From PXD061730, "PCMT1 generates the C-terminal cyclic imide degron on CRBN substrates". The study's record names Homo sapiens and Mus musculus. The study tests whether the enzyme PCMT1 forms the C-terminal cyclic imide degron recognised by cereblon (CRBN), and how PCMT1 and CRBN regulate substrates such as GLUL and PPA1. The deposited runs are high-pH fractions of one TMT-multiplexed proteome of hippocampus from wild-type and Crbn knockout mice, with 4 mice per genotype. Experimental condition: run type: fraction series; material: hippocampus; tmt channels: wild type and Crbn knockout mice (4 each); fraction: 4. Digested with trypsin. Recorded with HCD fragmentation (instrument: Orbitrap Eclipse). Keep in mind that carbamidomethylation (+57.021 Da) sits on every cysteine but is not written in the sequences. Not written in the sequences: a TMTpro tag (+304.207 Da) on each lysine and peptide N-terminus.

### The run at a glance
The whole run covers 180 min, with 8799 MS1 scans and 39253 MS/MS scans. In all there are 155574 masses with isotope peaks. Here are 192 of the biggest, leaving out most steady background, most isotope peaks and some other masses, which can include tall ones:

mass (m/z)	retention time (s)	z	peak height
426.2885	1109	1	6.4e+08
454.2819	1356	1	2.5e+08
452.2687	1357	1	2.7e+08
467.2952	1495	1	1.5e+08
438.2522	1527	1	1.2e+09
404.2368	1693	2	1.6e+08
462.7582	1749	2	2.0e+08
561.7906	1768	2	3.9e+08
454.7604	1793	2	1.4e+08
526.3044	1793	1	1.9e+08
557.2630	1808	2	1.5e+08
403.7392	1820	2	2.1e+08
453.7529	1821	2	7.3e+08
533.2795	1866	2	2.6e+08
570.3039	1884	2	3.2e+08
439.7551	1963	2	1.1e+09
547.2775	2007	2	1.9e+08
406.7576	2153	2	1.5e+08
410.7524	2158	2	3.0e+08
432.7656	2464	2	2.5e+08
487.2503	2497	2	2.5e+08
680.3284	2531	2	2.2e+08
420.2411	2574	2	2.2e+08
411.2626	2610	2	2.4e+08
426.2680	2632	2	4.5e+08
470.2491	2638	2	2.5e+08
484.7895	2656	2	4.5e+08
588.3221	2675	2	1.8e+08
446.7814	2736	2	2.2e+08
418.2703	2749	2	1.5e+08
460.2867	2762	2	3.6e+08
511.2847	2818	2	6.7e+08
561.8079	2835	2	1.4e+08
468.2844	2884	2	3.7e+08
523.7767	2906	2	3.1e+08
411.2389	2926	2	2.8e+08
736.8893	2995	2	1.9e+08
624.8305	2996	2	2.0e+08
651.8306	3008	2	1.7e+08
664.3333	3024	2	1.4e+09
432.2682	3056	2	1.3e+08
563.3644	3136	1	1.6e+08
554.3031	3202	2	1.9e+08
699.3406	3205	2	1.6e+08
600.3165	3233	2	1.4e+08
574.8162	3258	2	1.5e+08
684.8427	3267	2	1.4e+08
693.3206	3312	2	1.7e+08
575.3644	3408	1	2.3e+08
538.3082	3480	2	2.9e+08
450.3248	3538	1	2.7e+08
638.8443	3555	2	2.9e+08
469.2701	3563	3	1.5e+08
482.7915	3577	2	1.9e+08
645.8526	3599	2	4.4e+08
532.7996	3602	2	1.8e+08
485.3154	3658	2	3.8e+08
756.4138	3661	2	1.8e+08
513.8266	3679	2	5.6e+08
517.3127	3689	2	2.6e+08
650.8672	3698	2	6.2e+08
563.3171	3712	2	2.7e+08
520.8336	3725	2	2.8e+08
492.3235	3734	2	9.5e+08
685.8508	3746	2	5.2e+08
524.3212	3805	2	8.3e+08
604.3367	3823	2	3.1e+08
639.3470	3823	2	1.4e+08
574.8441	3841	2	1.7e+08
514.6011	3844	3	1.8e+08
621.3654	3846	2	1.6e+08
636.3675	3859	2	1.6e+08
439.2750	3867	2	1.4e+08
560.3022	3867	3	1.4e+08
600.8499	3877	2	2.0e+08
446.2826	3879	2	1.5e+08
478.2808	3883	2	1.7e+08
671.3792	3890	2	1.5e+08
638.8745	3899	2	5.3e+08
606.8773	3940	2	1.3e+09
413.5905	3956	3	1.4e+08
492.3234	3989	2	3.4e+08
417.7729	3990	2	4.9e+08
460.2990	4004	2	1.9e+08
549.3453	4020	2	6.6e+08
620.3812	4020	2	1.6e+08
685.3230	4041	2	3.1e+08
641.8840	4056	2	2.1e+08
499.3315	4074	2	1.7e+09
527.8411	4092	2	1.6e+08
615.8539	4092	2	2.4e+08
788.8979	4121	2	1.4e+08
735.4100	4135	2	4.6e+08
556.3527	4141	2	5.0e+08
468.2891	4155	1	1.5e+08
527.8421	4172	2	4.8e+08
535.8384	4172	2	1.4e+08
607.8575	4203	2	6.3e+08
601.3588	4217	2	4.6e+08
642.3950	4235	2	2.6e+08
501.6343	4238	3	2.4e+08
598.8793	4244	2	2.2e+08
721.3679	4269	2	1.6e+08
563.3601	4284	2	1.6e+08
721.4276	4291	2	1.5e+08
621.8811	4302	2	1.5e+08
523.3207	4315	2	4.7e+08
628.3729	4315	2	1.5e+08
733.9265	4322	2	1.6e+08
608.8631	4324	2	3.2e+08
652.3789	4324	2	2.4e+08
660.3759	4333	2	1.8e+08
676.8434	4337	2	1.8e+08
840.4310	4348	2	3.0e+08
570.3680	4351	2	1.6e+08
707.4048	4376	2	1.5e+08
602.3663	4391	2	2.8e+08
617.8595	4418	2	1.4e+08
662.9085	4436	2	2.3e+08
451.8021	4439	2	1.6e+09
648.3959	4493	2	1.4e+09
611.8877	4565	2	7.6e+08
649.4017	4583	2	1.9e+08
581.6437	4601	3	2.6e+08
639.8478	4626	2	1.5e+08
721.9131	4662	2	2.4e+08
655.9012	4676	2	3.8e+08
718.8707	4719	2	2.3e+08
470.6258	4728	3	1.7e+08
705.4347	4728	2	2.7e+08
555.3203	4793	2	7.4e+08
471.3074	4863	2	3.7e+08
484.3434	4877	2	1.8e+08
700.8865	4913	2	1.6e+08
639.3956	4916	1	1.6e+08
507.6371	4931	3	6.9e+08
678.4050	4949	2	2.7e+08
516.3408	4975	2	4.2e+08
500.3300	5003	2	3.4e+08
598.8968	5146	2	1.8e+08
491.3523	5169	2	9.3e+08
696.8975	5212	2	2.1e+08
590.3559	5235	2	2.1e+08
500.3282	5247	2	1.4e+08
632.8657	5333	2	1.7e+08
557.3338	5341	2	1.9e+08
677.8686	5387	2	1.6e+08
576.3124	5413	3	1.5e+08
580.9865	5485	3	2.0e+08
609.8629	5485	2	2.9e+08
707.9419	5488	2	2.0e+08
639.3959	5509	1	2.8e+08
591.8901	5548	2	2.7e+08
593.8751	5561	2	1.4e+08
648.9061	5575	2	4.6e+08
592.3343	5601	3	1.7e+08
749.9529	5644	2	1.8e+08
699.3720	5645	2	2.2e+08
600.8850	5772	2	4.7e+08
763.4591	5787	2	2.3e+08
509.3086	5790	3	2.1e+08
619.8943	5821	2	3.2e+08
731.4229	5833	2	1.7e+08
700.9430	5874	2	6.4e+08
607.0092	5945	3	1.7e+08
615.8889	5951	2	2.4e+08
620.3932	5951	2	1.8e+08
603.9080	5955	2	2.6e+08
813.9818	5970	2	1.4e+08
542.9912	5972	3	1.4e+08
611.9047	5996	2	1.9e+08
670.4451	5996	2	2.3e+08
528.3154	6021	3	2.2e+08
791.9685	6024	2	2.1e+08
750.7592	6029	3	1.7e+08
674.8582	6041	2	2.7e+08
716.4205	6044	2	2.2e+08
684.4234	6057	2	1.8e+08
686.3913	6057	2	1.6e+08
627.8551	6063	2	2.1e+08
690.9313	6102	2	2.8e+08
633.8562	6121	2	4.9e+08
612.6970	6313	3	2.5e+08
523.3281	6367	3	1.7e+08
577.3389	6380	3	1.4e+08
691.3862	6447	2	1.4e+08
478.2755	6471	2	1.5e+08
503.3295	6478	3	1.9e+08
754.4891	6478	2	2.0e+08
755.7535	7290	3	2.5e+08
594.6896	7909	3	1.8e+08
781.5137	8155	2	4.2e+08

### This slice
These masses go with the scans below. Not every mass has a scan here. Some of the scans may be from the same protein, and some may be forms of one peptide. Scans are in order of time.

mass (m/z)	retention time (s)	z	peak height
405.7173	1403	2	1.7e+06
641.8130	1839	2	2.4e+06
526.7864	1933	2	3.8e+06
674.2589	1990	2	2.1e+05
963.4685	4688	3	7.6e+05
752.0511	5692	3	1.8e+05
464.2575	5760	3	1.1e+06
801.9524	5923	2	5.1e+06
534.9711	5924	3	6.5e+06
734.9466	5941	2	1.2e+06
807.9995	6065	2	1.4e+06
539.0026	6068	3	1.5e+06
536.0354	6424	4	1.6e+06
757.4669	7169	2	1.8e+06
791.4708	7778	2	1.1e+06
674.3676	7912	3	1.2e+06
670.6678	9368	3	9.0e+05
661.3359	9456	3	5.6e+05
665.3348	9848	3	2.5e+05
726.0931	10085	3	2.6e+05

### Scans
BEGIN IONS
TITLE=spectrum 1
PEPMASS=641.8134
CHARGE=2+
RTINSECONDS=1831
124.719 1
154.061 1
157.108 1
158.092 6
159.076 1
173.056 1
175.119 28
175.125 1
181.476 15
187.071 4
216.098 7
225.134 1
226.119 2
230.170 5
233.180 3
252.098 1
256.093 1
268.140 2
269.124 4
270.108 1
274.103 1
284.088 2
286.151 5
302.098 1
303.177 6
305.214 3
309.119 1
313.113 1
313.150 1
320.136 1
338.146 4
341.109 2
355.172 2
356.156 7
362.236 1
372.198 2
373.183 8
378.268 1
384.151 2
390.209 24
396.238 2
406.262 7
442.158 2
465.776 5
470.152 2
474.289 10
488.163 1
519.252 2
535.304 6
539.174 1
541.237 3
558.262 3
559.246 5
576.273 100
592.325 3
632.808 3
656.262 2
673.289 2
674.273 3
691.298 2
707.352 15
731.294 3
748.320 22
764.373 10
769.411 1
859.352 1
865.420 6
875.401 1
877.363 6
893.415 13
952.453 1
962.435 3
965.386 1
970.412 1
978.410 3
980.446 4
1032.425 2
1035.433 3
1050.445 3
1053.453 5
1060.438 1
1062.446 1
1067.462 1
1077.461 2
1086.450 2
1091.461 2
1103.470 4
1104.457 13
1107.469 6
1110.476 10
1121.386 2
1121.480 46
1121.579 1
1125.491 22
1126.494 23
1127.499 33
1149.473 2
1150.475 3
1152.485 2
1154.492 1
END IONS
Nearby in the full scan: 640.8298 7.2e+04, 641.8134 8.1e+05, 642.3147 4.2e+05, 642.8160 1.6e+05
Top hit: TEGDGESQR (0.99)
From: CBP80/20-dependent translation initiation factor (Ctif, Q6PEE2)
Explained peaks: 576.273: y5, 175.119: y1, 390.209: y3, 748.320: y7, 707.352: b4, 893.415: b6, 764.373: b5, 373.183: y3-17, 406.262: b1, 216.098: SQ internal, 158.092: y1-17, 535.304: b2, 303.177: y2, 877.363: y8, 865.420: a6, 286.151: y2-17, 559.246: y5-17, 187.071: EG internal, 980.446: b7, 632.808: parent-18(2+), 558.262: y5-18, 674.273: y6-17, 592.325: b3, 731.294: y7-17, 305.214: whole tag, 962.435: b7-18, 691.298: y6, 519.252: y4, 284.088: EGD-18 internal, 673.289: y6-18, 372.198: y3-18, 157.108: y1-18, 302.098: EGD internal, 859.352: y8-18, 173.056: GD internal, 378.268: a1, 159.076: EG-28 internal, 274.103: GES internal, 952.453: a7, 875.401: b6-18, 256.093: GES-18 internal

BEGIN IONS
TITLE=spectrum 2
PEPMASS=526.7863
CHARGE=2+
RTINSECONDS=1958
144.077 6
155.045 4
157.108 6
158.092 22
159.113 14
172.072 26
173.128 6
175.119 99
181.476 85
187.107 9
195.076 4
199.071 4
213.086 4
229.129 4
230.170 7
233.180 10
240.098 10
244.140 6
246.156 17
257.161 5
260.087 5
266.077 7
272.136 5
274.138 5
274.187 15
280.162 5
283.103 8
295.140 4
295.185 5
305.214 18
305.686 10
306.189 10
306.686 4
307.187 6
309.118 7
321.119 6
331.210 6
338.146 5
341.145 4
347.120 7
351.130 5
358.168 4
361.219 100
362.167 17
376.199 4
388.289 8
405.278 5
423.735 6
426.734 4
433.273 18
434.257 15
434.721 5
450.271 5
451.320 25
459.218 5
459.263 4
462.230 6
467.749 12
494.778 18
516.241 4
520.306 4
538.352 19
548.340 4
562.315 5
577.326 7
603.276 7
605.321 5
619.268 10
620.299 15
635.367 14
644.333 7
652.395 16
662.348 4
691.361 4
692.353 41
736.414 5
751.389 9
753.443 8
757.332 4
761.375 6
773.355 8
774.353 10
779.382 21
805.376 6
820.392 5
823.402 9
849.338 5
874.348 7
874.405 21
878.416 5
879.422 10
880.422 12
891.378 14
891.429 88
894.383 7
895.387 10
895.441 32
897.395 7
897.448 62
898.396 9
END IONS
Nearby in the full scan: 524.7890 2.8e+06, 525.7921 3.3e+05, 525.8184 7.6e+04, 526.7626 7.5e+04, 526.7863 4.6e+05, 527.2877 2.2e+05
Top hit: QSGDSVR (0.98)
From: Unconventional myosin-XVIIIa (Myo18a, Q9JMH9)
Explained peaks: 361.219: y3, 175.119: y1, 692.353: b4, 158.092: y1-17, 779.382: b5, 305.214: whole tag, 433.273: b1, 620.299: y6, 274.187: y2, 751.389: a5, 347.120: SGDS internal, 577.326: b3, 603.276: y6-17, 157.108: y1-18, 761.375: b5-18, 405.278: a1, 260.087: SGD internal, 459.218: y4-17, 257.161: y2-17, 520.306: b2, 516.241: y5-17

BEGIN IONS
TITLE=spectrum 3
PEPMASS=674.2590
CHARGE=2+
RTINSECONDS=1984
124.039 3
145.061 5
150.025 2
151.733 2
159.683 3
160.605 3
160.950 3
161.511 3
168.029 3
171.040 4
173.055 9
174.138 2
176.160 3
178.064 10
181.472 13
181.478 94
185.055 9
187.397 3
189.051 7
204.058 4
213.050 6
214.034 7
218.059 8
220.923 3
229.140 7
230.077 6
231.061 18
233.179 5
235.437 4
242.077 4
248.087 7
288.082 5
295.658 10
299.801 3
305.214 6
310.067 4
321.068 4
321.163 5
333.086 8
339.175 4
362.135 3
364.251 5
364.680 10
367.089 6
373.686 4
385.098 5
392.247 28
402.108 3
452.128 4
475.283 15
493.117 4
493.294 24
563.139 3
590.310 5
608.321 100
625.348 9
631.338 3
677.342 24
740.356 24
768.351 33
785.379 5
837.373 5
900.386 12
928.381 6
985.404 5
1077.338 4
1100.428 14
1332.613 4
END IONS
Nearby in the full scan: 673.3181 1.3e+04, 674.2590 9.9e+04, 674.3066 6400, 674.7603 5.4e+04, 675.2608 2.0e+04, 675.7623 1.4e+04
Top hit: STDCCGDND (0.99)
From: Inorganic pyrophosphatase 2, mitochondrial (Ppa2, Q91VM9)
Explained peaks: 608.321: b3, 768.351: b4, 392.247: b1, 740.356: a4, 493.294: b2, 231.061: y2-17, 475.283: b2-18, 1100.428: b7, 900.386: a5, 333.086: CGD internal, 248.087: y2, 230.077: y2-18, 928.381: b5, 305.214: whole tag, 985.404: b6, 364.251: a1, 590.310: b3-18, 493.117: DCCG internal, 563.139: y5-17

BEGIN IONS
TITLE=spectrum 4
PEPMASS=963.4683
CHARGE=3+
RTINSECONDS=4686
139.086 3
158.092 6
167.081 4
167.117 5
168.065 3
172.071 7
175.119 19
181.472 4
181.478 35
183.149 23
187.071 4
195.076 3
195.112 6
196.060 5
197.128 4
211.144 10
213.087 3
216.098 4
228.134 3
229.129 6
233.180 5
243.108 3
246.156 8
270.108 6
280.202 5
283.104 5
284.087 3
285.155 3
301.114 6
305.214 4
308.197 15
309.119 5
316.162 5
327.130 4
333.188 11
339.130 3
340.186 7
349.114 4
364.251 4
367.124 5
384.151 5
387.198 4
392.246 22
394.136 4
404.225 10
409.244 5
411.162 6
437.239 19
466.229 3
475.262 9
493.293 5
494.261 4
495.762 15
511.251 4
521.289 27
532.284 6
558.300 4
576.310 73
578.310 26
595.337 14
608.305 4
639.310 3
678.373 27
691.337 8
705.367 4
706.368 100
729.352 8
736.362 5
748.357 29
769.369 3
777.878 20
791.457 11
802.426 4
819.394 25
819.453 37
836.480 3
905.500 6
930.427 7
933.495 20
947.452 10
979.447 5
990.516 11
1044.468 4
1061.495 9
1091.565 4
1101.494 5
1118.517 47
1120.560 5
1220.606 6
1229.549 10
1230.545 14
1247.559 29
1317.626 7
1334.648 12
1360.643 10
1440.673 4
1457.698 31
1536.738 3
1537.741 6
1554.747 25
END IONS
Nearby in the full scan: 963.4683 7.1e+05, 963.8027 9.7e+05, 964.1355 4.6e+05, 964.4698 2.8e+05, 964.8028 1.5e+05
Top hit: SEGQLNGETNPPIEGNQAGDTAASAR (0.98)
From: Protein SON (Son, Q9QX47)
Explained peaks: 706.368: b4, 576.310: y6, 1118.517: y12, 819.453: b5, 1457.698: y15, 1247.559: y13, 748.357: y8, 678.373: a4, 521.289: b2, 578.310: b3, 1554.747: y16, 819.394: y9, 183.149: PI-28 internal, 392.246: b1, 933.495: b6, 777.878: y16(2+), 437.239: PPIE internal, 175.119: y1, 308.197: PPI internal, 1230.545: y13-18+i, 1334.648: b10, 990.516: b7, 791.457: a5, 333.188: y3, 1360.643: y14, 947.452: y10, 1229.549: y13-18, 211.144: PI internal, 404.225: y4, 1061.495: y11, 475.262: y5, 246.156: y2, 729.352: y15(2+), 691.337: y7, 340.186: PIE internal, 930.427: y10-17, 1317.626: b10-17, 172.071: NG internal, 905.500: a6, 1537.741: y16-18+i, 229.129: y2-17, 301.114: NGE internal, 158.092: y1-17, 1220.606: b9, 195.112: PP internal, 1101.494: y12-17, 316.162: y3-17, 167.117: PP-28 internal, 283.104: NGE-18 internal, 493.293: a2, 1440.673: y15-17, 494.261: PPIEG internal, 387.198: y4-17, 511.251: PIEGN internal, 187.071: EG internal, 305.214: whole tag, 216.098: TN internal, 1044.468: y11-17, 608.305: PPIEGN internal, 364.251: a1, 802.426: b5-17, 558.300: y6-18, 639.310: PIEGNQ internal, 1536.738: y16-18, 228.134: LN internal, 243.108: NQ internal, 769.369: y16-17(2+), 285.155: LNG internal

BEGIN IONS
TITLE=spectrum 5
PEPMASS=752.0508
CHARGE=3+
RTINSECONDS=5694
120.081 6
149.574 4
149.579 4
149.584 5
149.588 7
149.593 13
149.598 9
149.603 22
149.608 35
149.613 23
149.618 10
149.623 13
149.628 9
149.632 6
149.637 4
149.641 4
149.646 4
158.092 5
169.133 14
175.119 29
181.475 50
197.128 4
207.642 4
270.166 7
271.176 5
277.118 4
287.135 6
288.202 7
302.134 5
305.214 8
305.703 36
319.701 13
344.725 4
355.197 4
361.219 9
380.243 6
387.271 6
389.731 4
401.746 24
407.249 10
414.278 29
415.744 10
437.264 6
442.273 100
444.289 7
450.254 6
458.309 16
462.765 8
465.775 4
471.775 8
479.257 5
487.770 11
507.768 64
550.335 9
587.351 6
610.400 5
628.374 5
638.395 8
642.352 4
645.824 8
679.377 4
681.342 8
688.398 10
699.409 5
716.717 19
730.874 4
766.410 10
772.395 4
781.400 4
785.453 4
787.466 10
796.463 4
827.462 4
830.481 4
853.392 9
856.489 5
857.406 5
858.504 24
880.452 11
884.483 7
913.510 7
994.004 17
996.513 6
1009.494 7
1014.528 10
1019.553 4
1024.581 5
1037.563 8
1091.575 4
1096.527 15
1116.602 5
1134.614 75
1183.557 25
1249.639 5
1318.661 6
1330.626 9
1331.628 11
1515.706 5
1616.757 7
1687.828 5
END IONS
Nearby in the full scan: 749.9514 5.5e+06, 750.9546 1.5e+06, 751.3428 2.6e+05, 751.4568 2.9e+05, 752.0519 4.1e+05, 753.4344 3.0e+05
Top hit: HPVTGQFSSENSEYVLR (0.99)
From: Pleckstrin homology domain-containing family A member 7 (Plekha7, Q3UIL6)
Explained peaks: 442.273: b1, 175.119: y1, 414.278: a1, 1183.557: y10, 1096.527: y9, 319.701: b3(2+), 880.452: y7, 1331.628: y11+i, 766.410: y6, 1330.626: y11, 550.335: y4, 361.219: b4-18(2+), 305.214: whole tag, 638.395: b3, 462.765: b6(2+), 288.202: y2, 270.166: b2(2+), 1009.494: y8, 1616.757: y14, 387.271: y3, 287.135: TGQ internal, 120.081: imm(F), 610.400: a3, 271.176: y2-17, 158.092: y1-17, 1515.706: y13, 355.197: PVTG internal, 679.377: y5, 389.731: b5-18(2+), 796.463: b5

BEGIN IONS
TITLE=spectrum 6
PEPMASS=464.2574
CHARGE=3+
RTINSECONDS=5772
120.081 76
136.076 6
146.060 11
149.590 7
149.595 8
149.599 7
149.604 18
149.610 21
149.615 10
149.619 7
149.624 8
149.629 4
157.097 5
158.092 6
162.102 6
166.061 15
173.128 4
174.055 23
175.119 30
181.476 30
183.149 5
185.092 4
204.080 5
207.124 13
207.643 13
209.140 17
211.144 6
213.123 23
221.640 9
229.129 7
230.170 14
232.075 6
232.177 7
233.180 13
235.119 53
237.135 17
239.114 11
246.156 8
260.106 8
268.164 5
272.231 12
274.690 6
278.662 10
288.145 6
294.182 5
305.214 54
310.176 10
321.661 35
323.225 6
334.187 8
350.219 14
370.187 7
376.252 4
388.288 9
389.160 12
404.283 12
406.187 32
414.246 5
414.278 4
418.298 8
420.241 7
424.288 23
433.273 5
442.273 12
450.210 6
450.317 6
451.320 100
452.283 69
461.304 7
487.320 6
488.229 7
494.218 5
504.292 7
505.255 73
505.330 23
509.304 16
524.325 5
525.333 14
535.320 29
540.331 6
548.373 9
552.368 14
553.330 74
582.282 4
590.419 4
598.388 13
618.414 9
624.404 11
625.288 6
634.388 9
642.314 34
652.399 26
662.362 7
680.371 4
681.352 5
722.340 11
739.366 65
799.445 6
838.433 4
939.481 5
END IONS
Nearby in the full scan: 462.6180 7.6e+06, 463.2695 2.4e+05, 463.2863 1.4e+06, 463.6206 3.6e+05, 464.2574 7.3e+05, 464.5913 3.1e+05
Top hit: FTVPHVCAR (0.99)
From: Protein transport protein Sec16A (Sec16a, E9QAT4)
Explained peaks: 120.081: imm(F), 553.330: b2, 505.255: y4, 452.283: b1, 739.366: y6, 305.214: whole tag, 235.119: PH internal, 321.661: y5(2+), 642.314: y5, 406.187: y3, 175.119: y1, 535.320: b2-18, 652.399: b3, 424.288: a1, 237.135: HV internal, 209.140: HV-28 internal, 525.333: a2, 207.124: PH-28 internal, 389.160: y3-17, 722.340: y6-17, 624.404: a3, 634.388: b3-18, 260.106: VC internal, 246.156: y2, 334.187: VPH internal, 229.129: y2-17, 370.187: y6(2+), 488.229: y4-17, 625.288: y5-17, 158.092: y1-17, 232.075: CA internal, 939.481: y8, 494.218: PHVC internal, 204.080: CA-28 internal, 838.433: y7

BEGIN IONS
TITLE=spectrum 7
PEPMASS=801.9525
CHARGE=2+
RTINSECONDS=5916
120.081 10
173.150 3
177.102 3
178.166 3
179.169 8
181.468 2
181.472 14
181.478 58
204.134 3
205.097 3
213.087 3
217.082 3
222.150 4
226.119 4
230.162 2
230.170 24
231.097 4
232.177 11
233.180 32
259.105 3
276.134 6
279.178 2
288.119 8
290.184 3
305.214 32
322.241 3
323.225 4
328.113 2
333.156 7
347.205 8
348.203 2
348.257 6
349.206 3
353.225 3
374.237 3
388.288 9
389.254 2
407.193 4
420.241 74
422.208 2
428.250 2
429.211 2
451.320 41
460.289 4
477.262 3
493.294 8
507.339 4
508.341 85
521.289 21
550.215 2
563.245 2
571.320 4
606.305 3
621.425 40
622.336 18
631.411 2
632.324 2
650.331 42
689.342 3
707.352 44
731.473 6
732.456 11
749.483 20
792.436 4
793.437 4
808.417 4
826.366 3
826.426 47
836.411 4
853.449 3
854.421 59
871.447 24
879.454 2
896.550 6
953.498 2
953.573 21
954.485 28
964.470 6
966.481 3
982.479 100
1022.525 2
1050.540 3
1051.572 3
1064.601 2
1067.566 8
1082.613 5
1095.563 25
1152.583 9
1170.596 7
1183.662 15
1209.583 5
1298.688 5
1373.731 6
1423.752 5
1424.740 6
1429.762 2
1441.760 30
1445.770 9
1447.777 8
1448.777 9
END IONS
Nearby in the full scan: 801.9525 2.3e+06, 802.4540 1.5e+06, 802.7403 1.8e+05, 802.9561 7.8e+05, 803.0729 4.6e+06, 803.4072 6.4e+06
Top hit: DTEGFQIGK (0.99)
From: Short/branched chain specific acyl-CoA dehydrogenase, mitochondrial (Acadsb, Q9DBL1)
Explained peaks: 982.479: b6, 508.341: y2, 420.241: b1, 854.421: b5, 826.426: a5, 707.352: b4, 650.331: b3, 451.320: y1, 621.425: y3, 305.214: whole tag, 954.485: a6, 1095.563: b7, 521.289: b2, 953.573: y6, 749.483: y4, 622.336: a3, 1183.662: y8, 732.456: y4-17, 120.081: imm(F), 1152.583: b8, 1067.566: a7, 493.294: a2, 288.119: TEG internal, 333.156: GFQ internal, 896.550: y5, 276.134: FQ internal, 964.470: b6-18, 731.473: y4-18, 1082.613: y7, 793.437: parent-17(2+), 836.411: b5-18, 231.097: TE internal, 205.097: GF internal, 177.102: GF-28 internal, 689.342: b4-18, 213.087: TE-18 internal, 632.324: b3-18, 1064.601: y7-18

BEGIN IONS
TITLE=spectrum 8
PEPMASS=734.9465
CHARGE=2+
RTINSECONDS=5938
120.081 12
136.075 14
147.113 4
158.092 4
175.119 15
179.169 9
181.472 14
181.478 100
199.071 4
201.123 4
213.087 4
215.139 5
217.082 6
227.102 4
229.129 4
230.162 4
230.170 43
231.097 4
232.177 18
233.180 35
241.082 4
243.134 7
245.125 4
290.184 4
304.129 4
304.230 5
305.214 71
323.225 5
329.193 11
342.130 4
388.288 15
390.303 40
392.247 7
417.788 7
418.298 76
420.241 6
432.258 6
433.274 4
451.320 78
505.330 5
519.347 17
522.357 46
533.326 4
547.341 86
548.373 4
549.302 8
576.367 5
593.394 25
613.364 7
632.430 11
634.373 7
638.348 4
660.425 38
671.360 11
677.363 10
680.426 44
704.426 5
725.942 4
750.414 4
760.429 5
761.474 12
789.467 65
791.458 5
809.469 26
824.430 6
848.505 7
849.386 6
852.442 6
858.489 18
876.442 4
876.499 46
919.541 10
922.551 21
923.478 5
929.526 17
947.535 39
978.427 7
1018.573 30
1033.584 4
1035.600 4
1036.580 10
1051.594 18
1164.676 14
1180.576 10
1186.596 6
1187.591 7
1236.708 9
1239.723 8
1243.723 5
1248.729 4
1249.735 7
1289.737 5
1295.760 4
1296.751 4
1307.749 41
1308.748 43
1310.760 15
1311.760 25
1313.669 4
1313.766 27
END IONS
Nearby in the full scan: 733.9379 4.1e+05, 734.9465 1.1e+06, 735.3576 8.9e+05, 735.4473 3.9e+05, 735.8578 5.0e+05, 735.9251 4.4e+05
Top hit: LELESAAK (0.99)
From: Golgin subfamily A member 4 (Golga4, Q91VW5)
Explained peaks: 547.341: b2, 451.320: y1, 418.298: b1, 305.214: whole tag, 789.467: b4, 522.357: y2, 876.499: b5, 680.426: y4, 390.303: a1, 947.535: b6, 660.425: b3, 1018.573: b7, 809.469: y5, 593.394: y3, 922.551: y6, 1051.594: y7, 858.489: b5-18, 929.526: b6-18, 519.347: a2, 761.474: a4, 632.430: a3, 919.541: a6, 848.505: a5, 243.134: EL internal, 217.082: ES internal, 576.367: y3-17, 791.458: y5-18, 215.139: EL-28 internal, 505.330: y2-17, 199.071: ES-18 internal, 725.942: parent-18(2+), 1033.584: y7-18

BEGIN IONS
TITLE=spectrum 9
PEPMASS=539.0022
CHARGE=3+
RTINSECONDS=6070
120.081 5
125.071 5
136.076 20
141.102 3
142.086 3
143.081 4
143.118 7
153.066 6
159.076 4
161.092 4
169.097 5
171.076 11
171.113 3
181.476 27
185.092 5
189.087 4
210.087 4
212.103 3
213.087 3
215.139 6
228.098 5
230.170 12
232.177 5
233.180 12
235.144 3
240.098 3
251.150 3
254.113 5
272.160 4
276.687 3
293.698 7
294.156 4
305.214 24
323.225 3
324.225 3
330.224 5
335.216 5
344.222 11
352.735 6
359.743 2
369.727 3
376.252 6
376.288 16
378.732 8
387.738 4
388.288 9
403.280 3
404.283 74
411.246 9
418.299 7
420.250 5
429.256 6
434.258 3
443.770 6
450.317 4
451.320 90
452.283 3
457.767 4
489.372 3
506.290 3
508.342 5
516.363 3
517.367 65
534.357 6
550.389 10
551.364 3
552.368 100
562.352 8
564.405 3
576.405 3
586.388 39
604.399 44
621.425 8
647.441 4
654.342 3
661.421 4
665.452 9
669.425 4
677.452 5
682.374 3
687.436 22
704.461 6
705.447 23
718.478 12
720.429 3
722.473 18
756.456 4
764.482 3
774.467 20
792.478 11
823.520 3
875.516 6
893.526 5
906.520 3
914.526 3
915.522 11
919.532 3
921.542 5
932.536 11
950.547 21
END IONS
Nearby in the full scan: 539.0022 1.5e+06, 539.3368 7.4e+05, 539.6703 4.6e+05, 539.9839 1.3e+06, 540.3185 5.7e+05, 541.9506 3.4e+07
Top hit: VLSTSTGLTK (0.99)
From: RNA-binding protein 26 (Rbm26, Q6NZN0)
Explained peaks: 552.368: y2, 451.320: y1, 404.283: b1, 517.367: b2, 604.399: b3, 586.388: b3-18, 305.214: whole tag, 705.447: b4, 687.436: b4-18, 950.547: b7, 774.467: b5-18, 722.473: y4, 376.288: a1, 171.076: ST-18 internal, 792.478: b5, 932.536: b7-18, 665.452: y3, 143.118: GL-28 internal, 704.461: y4-18, 215.139: LT internal, 875.516: b6-18, 534.357: y2-18, 352.735: y4-18(2+), 893.526: b6, 677.452: a4, 272.160: TGL internal, 159.076: TG internal, 189.087: ST internal, 647.441: y3-18, 161.092: ST-28 internal, 489.372: a2, 324.225: y3-18(2+), 171.113: GL internal, 276.687: y2(2+), 576.405: a3, 823.520: y5, 764.482: a5

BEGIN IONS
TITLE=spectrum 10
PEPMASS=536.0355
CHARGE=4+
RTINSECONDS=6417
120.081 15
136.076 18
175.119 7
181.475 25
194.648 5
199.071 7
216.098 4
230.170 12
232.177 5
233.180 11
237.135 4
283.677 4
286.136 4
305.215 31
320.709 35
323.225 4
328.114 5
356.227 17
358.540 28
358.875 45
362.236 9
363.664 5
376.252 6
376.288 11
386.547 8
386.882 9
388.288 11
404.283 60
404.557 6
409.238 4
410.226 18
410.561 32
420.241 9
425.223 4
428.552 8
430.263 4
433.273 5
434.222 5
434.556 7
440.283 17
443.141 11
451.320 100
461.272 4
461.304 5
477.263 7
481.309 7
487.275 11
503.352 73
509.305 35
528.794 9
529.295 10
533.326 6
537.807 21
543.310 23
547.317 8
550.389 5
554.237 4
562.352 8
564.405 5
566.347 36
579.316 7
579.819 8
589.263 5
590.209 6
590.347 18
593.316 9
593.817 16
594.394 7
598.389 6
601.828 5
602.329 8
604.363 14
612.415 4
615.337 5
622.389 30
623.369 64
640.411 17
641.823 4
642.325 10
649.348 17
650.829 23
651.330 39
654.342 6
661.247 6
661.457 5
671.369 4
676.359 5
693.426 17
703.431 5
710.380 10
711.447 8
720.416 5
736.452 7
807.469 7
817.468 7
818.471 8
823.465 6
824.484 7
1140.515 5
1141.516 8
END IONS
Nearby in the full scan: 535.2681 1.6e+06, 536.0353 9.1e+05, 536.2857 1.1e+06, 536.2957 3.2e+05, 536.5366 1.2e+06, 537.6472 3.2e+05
Top hit: unknown

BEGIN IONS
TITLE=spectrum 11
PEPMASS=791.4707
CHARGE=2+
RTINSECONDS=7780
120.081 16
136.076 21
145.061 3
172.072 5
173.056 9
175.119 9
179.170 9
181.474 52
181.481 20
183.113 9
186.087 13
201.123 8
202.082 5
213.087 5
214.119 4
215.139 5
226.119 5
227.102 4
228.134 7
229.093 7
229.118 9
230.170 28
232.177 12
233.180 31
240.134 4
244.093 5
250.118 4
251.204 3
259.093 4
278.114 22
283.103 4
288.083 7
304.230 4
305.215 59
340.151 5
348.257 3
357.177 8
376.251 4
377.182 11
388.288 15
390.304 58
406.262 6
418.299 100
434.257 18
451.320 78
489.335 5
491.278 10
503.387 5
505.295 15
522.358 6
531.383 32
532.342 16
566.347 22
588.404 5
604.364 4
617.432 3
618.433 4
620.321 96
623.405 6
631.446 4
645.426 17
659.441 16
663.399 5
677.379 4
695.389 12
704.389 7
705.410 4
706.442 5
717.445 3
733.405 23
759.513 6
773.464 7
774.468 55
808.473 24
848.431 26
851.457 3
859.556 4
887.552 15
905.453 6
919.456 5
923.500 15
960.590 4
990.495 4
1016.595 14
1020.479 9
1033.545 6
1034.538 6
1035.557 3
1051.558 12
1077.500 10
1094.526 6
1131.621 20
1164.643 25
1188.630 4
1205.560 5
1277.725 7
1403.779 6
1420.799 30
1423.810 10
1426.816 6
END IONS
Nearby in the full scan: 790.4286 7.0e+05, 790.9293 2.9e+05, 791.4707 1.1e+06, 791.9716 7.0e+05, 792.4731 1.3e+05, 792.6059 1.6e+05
Top hit: ILQDLEDK (0.99)
From: Pleckstrin homology domain-containing family A member 7 (Plekha7, Q3UIL6)
Explained peaks: 418.299: b1, 451.320: y1, 305.215: whole tag, 390.304: a1, 774.468: b4, 531.383: b2, 1164.643: y7, 808.473: y4, 566.347: y2, 1131.621: b7, 659.441: b3, 923.500: y5, 887.552: b5, 1016.595: b6, 695.389: y3, 1051.558: y6, 357.177: LQD internal, 1034.538: y6-17, 1033.545: y6-18, 503.387: a2, 677.379: y3-18, 631.446: a3, 859.556: a5

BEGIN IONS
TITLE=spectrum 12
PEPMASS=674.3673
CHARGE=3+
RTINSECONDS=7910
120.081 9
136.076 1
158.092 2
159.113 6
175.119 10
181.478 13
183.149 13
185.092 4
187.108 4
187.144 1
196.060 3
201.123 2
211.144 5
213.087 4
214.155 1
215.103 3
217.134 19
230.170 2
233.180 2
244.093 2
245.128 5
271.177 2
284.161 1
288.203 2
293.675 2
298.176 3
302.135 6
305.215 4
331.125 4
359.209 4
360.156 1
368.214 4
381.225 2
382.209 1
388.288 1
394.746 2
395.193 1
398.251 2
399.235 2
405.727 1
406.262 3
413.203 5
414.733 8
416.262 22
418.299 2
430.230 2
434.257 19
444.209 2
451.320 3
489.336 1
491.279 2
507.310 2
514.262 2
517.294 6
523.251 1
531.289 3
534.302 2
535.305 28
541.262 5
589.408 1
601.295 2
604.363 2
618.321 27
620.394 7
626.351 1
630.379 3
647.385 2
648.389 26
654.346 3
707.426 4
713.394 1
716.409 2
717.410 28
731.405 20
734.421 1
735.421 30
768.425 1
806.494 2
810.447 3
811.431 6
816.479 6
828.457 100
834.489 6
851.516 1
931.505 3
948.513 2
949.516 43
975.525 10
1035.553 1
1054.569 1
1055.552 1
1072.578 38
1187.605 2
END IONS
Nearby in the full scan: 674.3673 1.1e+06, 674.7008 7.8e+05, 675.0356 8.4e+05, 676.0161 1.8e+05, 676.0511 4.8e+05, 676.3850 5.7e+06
Top hit: ETLSVDPFPLSDQIR (0.99)
From: Protein transport protein Sec16A (Sec16a, E9QAT4)
Explained peaks: 828.457: y7, 949.516: b6, 1072.578: y9, 735.421: b4, 717.410: b4-18, 535.305: b2, 618.321: y5, 648.389: b3, 416.262: y3, 731.405: y6, 217.134: PF-28 internal, 434.257: b1, 183.149: PL-28 internal, 975.525: y8, 175.119: y1, 120.081: imm(F), 414.733: y7(2+), 620.394: a3, 159.113: SV-28 internal, 517.294: b2-18, 302.135: SVD internal, 811.431: y7-17, 816.479: b5-18, 834.489: b5, 245.128: PF internal, 541.262: PLSDQ internal, 211.144: PL internal, 413.203: PLSD internal, 187.108: SV internal, 305.215: whole tag, 707.426: a4, 213.087: DP internal, 331.125: SDQ internal, 185.092: DP-28 internal, 630.379: b3-18, 931.505: b6-18, 531.289: y4, 810.447: y7-18, 298.176: PLS internal, 406.262: a1, 215.103: VD internal, 654.346: PLSDQI internal, 1187.605: y10, 271.177: y2-17, 507.310: a2, 806.494: a5, 158.092: y1-17, 399.235: y3-17, 444.209: LSDQ internal, 288.203: y2, 601.295: y5-17, 244.093: DQ internal, 514.262: y4-17, 201.123: LS internal, 398.251: y3-18, 405.727: y7-18(2+), 713.394: y6-18, 360.156: DPF internal, 1055.552: y9-17, 1054.569: y9-18

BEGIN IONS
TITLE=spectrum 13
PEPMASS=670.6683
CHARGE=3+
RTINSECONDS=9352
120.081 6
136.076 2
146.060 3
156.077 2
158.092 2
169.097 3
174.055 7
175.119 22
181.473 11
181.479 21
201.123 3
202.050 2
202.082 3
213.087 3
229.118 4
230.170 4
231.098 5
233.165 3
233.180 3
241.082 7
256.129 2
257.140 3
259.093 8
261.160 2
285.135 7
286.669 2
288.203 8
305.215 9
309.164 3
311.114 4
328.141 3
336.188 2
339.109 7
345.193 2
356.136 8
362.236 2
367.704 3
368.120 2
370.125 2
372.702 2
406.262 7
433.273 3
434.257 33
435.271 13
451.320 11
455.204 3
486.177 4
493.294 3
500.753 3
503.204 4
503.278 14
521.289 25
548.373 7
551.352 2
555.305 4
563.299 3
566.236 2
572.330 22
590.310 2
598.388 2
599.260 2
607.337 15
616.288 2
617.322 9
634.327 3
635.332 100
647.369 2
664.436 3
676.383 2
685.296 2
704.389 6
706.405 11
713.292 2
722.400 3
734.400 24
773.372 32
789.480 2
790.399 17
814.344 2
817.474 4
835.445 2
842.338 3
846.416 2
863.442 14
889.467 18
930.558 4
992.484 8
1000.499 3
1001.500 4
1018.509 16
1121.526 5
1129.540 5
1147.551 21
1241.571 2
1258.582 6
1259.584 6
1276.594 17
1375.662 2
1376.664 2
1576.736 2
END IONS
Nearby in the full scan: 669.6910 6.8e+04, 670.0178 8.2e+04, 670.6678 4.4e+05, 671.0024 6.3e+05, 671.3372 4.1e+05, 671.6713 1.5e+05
Top hit: ESNVEEEVW[Dioxidation]HFLR (0.90)
From: Inorganic pyrophosphatase 2, mitochondrial (Ppa2, Q91VM9)
Explained peaks: 635.332: b3, 434.257: b1, 773.372: y5-17, 521.289: b2, 734.400: b4, 175.119: y1, 572.330: y4, 1147.551: y8, 889.467: y6, 790.399: y5, 1276.594: y9, 1018.509: y7, 607.337: a3, 503.278: b2-18, 863.442: b5, 435.271: y3, 706.405: a4, 305.215: whole tag, 617.322: b3-18, 288.203: y2, 356.136: W[Dioxidation]H internal, 992.484: b6, 259.093: EE internal, 285.135: HF internal, 241.082: EE-18 internal, 406.262: a1, 1259.584: y9-18+i, 120.081: imm(F), 1258.582: y9-18, 1129.540: y8-18, 1121.526: b7, 231.098: EE-28 internal, 555.305: y4-17, 503.204: W[Dioxidation]HF internal, 1001.500: y7-18+i, 229.118: VE internal, 1000.499: y7-18, 201.123: VE-28 internal, 257.140: HF-28 internal, 493.294: a2, 202.082: SN internal, 455.204: VW[Dioxidation]H internal, 328.141: W[Dioxidation]H-28 internal, 500.753: y7-18(2+), 233.165: FL-28 internal, 846.416: b5-17, 1376.664: y10+i, 286.669: y4(2+), 261.160: FL internal, 616.288: W[Dioxidation]HFL internal, 158.092: y1-17, 835.445: a5, 1375.662: y10, 1576.736: y12

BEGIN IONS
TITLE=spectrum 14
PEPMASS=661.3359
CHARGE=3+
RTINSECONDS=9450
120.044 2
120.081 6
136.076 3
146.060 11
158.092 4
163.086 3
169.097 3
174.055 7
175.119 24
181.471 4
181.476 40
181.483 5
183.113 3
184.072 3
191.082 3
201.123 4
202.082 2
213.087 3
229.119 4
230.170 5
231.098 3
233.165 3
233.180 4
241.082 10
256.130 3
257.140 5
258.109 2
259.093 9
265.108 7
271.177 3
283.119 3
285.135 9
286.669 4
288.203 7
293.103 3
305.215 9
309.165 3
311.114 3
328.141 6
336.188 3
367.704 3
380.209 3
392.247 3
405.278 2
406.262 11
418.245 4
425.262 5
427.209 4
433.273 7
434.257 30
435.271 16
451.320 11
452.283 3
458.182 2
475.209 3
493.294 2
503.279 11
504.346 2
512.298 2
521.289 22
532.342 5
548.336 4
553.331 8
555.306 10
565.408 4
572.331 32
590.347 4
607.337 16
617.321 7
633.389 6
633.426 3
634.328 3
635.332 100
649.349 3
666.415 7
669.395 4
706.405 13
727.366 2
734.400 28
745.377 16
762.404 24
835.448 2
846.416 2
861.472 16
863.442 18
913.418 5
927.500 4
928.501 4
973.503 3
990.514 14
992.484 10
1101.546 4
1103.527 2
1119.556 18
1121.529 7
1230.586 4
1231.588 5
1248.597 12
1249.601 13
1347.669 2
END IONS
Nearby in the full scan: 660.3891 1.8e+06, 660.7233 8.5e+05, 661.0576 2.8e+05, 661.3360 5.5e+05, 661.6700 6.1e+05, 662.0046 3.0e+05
Compared with scan 13, the neutral mass is about 28.00 Da lighter. The peaks in common include scan 13's b5, b6, b7, y1, y2, y3, y4 and y4(2+). Moved by the same mass: scan 13's y5 to 762.404, y6 to 861.472, y7 to 990.514, y8 to 1119.556, y9 to 1248.597.
Top hit: ESNVEEEVW[Trp->Kynurenin]HFLR (0.90)
From: Inorganic pyrophosphatase 2, mitochondrial (Ppa2, Q91VM9)
Explained peaks: 635.332: b3, 572.331: y4, 434.257: b1, 734.400: b4, 762.404: y5, 175.119: y1, 521.289: b2, 863.442: b5, 1119.556: y8, 745.377: y5-17, 435.271: y3, 861.472: y6, 607.337: a3, 990.514: y7, 1249.601: y9+i, 706.405: a4, 1248.597: y9, 503.279: b2-18, 406.262: a1, 992.484: b6, 555.306: y4-17, 241.082: EE-18 internal, 305.215: whole tag, 259.093: EE internal, 285.135: HF internal, 288.203: y2, 617.321: b3-18, 1121.529: b7, 328.141: W[Trp->Kynurenin]H internal, 120.081: imm(F), 1231.588: y9-18+i, 257.140: HF-28 internal, 286.669: y4(2+), 427.209: VW[Trp->Kynurenin]H internal, 201.123: VE-28 internal, 1101.546: y8-18, 1230.586: y9-18, 158.092: y1-17, 418.245: y3-17, 229.119: VE internal, 475.209: W[Trp->Kynurenin]HF internal, 231.098: EE-28 internal, 271.177: y2-17, 184.072: SN-18 internal, 493.294: a2, 846.416: b5-17, 202.082: SN internal, 835.448: a5, 1103.527: b7-18, 1347.669: y10

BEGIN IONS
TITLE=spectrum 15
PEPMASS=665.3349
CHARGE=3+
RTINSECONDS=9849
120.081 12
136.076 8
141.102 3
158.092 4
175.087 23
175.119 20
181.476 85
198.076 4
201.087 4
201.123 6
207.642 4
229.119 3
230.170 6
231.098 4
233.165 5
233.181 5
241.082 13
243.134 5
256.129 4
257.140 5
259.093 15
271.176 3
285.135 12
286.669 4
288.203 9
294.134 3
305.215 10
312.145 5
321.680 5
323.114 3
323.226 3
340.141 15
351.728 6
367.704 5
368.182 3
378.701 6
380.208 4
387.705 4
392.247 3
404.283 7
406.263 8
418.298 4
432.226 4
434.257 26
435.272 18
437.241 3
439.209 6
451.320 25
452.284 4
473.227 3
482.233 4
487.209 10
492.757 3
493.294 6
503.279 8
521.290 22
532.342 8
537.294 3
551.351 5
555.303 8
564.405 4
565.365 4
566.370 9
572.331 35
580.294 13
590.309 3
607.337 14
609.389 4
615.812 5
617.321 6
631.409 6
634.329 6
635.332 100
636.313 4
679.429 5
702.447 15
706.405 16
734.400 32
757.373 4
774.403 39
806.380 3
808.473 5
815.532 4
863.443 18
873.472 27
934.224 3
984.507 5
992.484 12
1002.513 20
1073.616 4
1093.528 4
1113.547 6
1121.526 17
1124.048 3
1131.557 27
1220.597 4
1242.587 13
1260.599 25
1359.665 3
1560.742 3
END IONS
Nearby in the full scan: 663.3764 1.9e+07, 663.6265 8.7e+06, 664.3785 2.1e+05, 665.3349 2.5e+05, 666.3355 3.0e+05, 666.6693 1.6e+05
Against scan 14, the neutral mass is about 12.00 Da heavier. The peaks in common include that scan's b5, b6, b7, y1, y2, y3, y4 and y4(2+). Moved by the same mass: that scan's y5 to 774.403, y6 to 873.472, y7 to 1002.513, y8 to 1131.557, y9 to 1260.599.
Top hit: ESNVEEEVW[Oxidation]HFLR (0.90)
From: Inorganic pyrophosphatase 2, mitochondrial (Ppa2, Q91VM9)
Explained peaks: 635.332: b3, 774.403: y5, 572.331: y4, 734.400: b4, 1131.557: y8, 873.472: y6, 434.257: b1, 1260.599: y9, 521.290: b2, 1002.513: y7, 175.119: y1, 435.272: y3, 863.443: b5, 1121.526: b7, 706.405: a4, 340.141: W[Oxidation]H internal, 259.093: EE internal, 607.337: a3, 1242.587: y9-18, 241.082: EE-18 internal, 120.081: imm(F), 285.135: HF internal, 992.484: b6, 305.215: whole tag, 487.209: W[Oxidation]HF internal, 288.203: y2, 555.303: y4-17, 503.279: b2-18, 406.263: a1, 1113.547: y8-18, 617.321: b3-18, 493.294: a2, 201.123: VE-28 internal, 439.209: VW[Oxidation]H internal, 257.140: HF-28 internal, 984.507: y7-18, 312.145: W[Oxidation]H-28 internal, 286.669: y4(2+), 757.373: y5-17, 387.705: y5(2+), 1093.528: a7, 1220.597: b8, 231.098: EE-28 internal, 158.092: y1-17, 229.119: VE internal, 1359.665: y10, 1560.742: y12, 271.176: y2-17, 492.757: y7-18(2+), 437.241: y6(2+)

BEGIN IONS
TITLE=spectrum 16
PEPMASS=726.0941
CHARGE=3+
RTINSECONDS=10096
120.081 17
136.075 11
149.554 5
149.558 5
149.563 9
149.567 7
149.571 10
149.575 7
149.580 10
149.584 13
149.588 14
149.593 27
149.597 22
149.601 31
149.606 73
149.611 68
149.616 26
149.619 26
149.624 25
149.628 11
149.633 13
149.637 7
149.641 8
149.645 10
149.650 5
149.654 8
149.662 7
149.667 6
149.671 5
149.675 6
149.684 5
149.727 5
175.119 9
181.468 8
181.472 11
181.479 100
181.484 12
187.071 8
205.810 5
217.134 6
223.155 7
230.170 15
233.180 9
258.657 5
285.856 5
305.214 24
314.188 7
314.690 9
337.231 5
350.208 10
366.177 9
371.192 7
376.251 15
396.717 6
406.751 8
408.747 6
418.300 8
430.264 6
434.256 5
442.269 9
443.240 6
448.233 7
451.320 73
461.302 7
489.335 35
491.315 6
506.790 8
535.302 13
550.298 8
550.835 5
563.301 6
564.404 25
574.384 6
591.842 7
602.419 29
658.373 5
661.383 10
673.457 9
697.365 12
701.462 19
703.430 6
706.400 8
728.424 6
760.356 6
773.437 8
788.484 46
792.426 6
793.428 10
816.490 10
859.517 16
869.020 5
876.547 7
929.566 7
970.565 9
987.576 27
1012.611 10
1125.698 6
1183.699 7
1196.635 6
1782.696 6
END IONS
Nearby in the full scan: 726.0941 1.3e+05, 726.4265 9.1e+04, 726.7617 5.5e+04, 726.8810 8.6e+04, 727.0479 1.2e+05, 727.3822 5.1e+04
Top hit: ALLADAQIM[Oxidation]LDHLK (0.60) or ALLADAQLM[Oxidation]LDHLK (0.40)
From: Unconventional myosin-XVIIIa (Myo18a, Q9JMH9)
Explained peaks (top candidate): 451.320: y1, 788.484: b5, 489.335: b2, 602.419: b3, 987.576: b7, 564.404: y2, 305.214: whole tag, 701.462: y3, 859.517: b6, 376.251: b1, 1012.611: y6-64, 816.490: y4, 673.457: b4, 366.177: LDH internal, 371.192: LADA internal, 1183.699: b9-64, 929.566: y5, 1125.698: y7-64, 408.747: y4(2+)

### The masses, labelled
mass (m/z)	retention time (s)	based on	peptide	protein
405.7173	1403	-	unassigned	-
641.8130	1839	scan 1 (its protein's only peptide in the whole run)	TEGDGESQR	Ctif (rests on one peptide)
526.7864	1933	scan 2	QSGDSVR	Myo18a
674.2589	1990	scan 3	STDCCGDND	Ppa2
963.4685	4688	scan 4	SEGQLNGETNPPIEGNQAGDTAASAR	Son
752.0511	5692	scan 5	HPVTGQFSSENSEYVLR	Plekha7
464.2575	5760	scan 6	FTVPHVCAR	Sec16a
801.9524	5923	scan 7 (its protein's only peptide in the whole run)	DTEGFQIGK	Acadsb (rests on one peptide)
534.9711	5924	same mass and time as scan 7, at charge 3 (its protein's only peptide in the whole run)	DTEGFQIGK	Acadsb (rests on one peptide)
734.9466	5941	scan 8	LELESAAK	Golga4
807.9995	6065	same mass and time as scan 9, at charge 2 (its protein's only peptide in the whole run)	VLSTSTGLTK	Rbm26 (rests on one peptide)
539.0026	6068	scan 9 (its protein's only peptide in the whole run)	VLSTSTGLTK	Rbm26 (rests on one peptide)
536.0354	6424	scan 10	unassigned	-
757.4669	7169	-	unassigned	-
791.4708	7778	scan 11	ILQDLEDK	Plekha7
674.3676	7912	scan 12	ETLSVDPFPLSDQIR	Sec16a
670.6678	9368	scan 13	ESNVEEEVW[Dioxidation]HFLR	Ppa2
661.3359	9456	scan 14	ESNVEEEVW[Trp->Kynurenin]HFLR	Ppa2
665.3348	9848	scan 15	ESNVEEEVW[Oxidation]HFLR	Ppa2
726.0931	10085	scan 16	ALLADAQIM[Oxidation]LDHLK (I or L uncertain)	Myo18a

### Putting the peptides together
- Scans 2 and 16: 2 peptides of Unconventional myosin-XVIIIa (Myo18a, Q9JMH9). These scans cover residues 298-304 and 1659-1672 of its 2050 residues.
- Scans 3, 13, 14 and 15: 2 peptides of Inorganic pyrophosphatase 2, mitochondrial (Ppa2, Q91VM9). These scans cover residues 153-161 and 317-329 of its 330 residues.
- Scans 5 and 11: 2 peptides of Pleckstrin homology domain-containing family A member 7 (Plekha7, Q3UIL6). These scans cover residues 83-99 and 701-708 of its 1118 residues.
- Scans 6 and 12: 2 peptides of Protein transport protein Sec16A (Sec16a, E9QAT4). These scans cover residues 489-503 and 1460-1468 of its 2357 residues.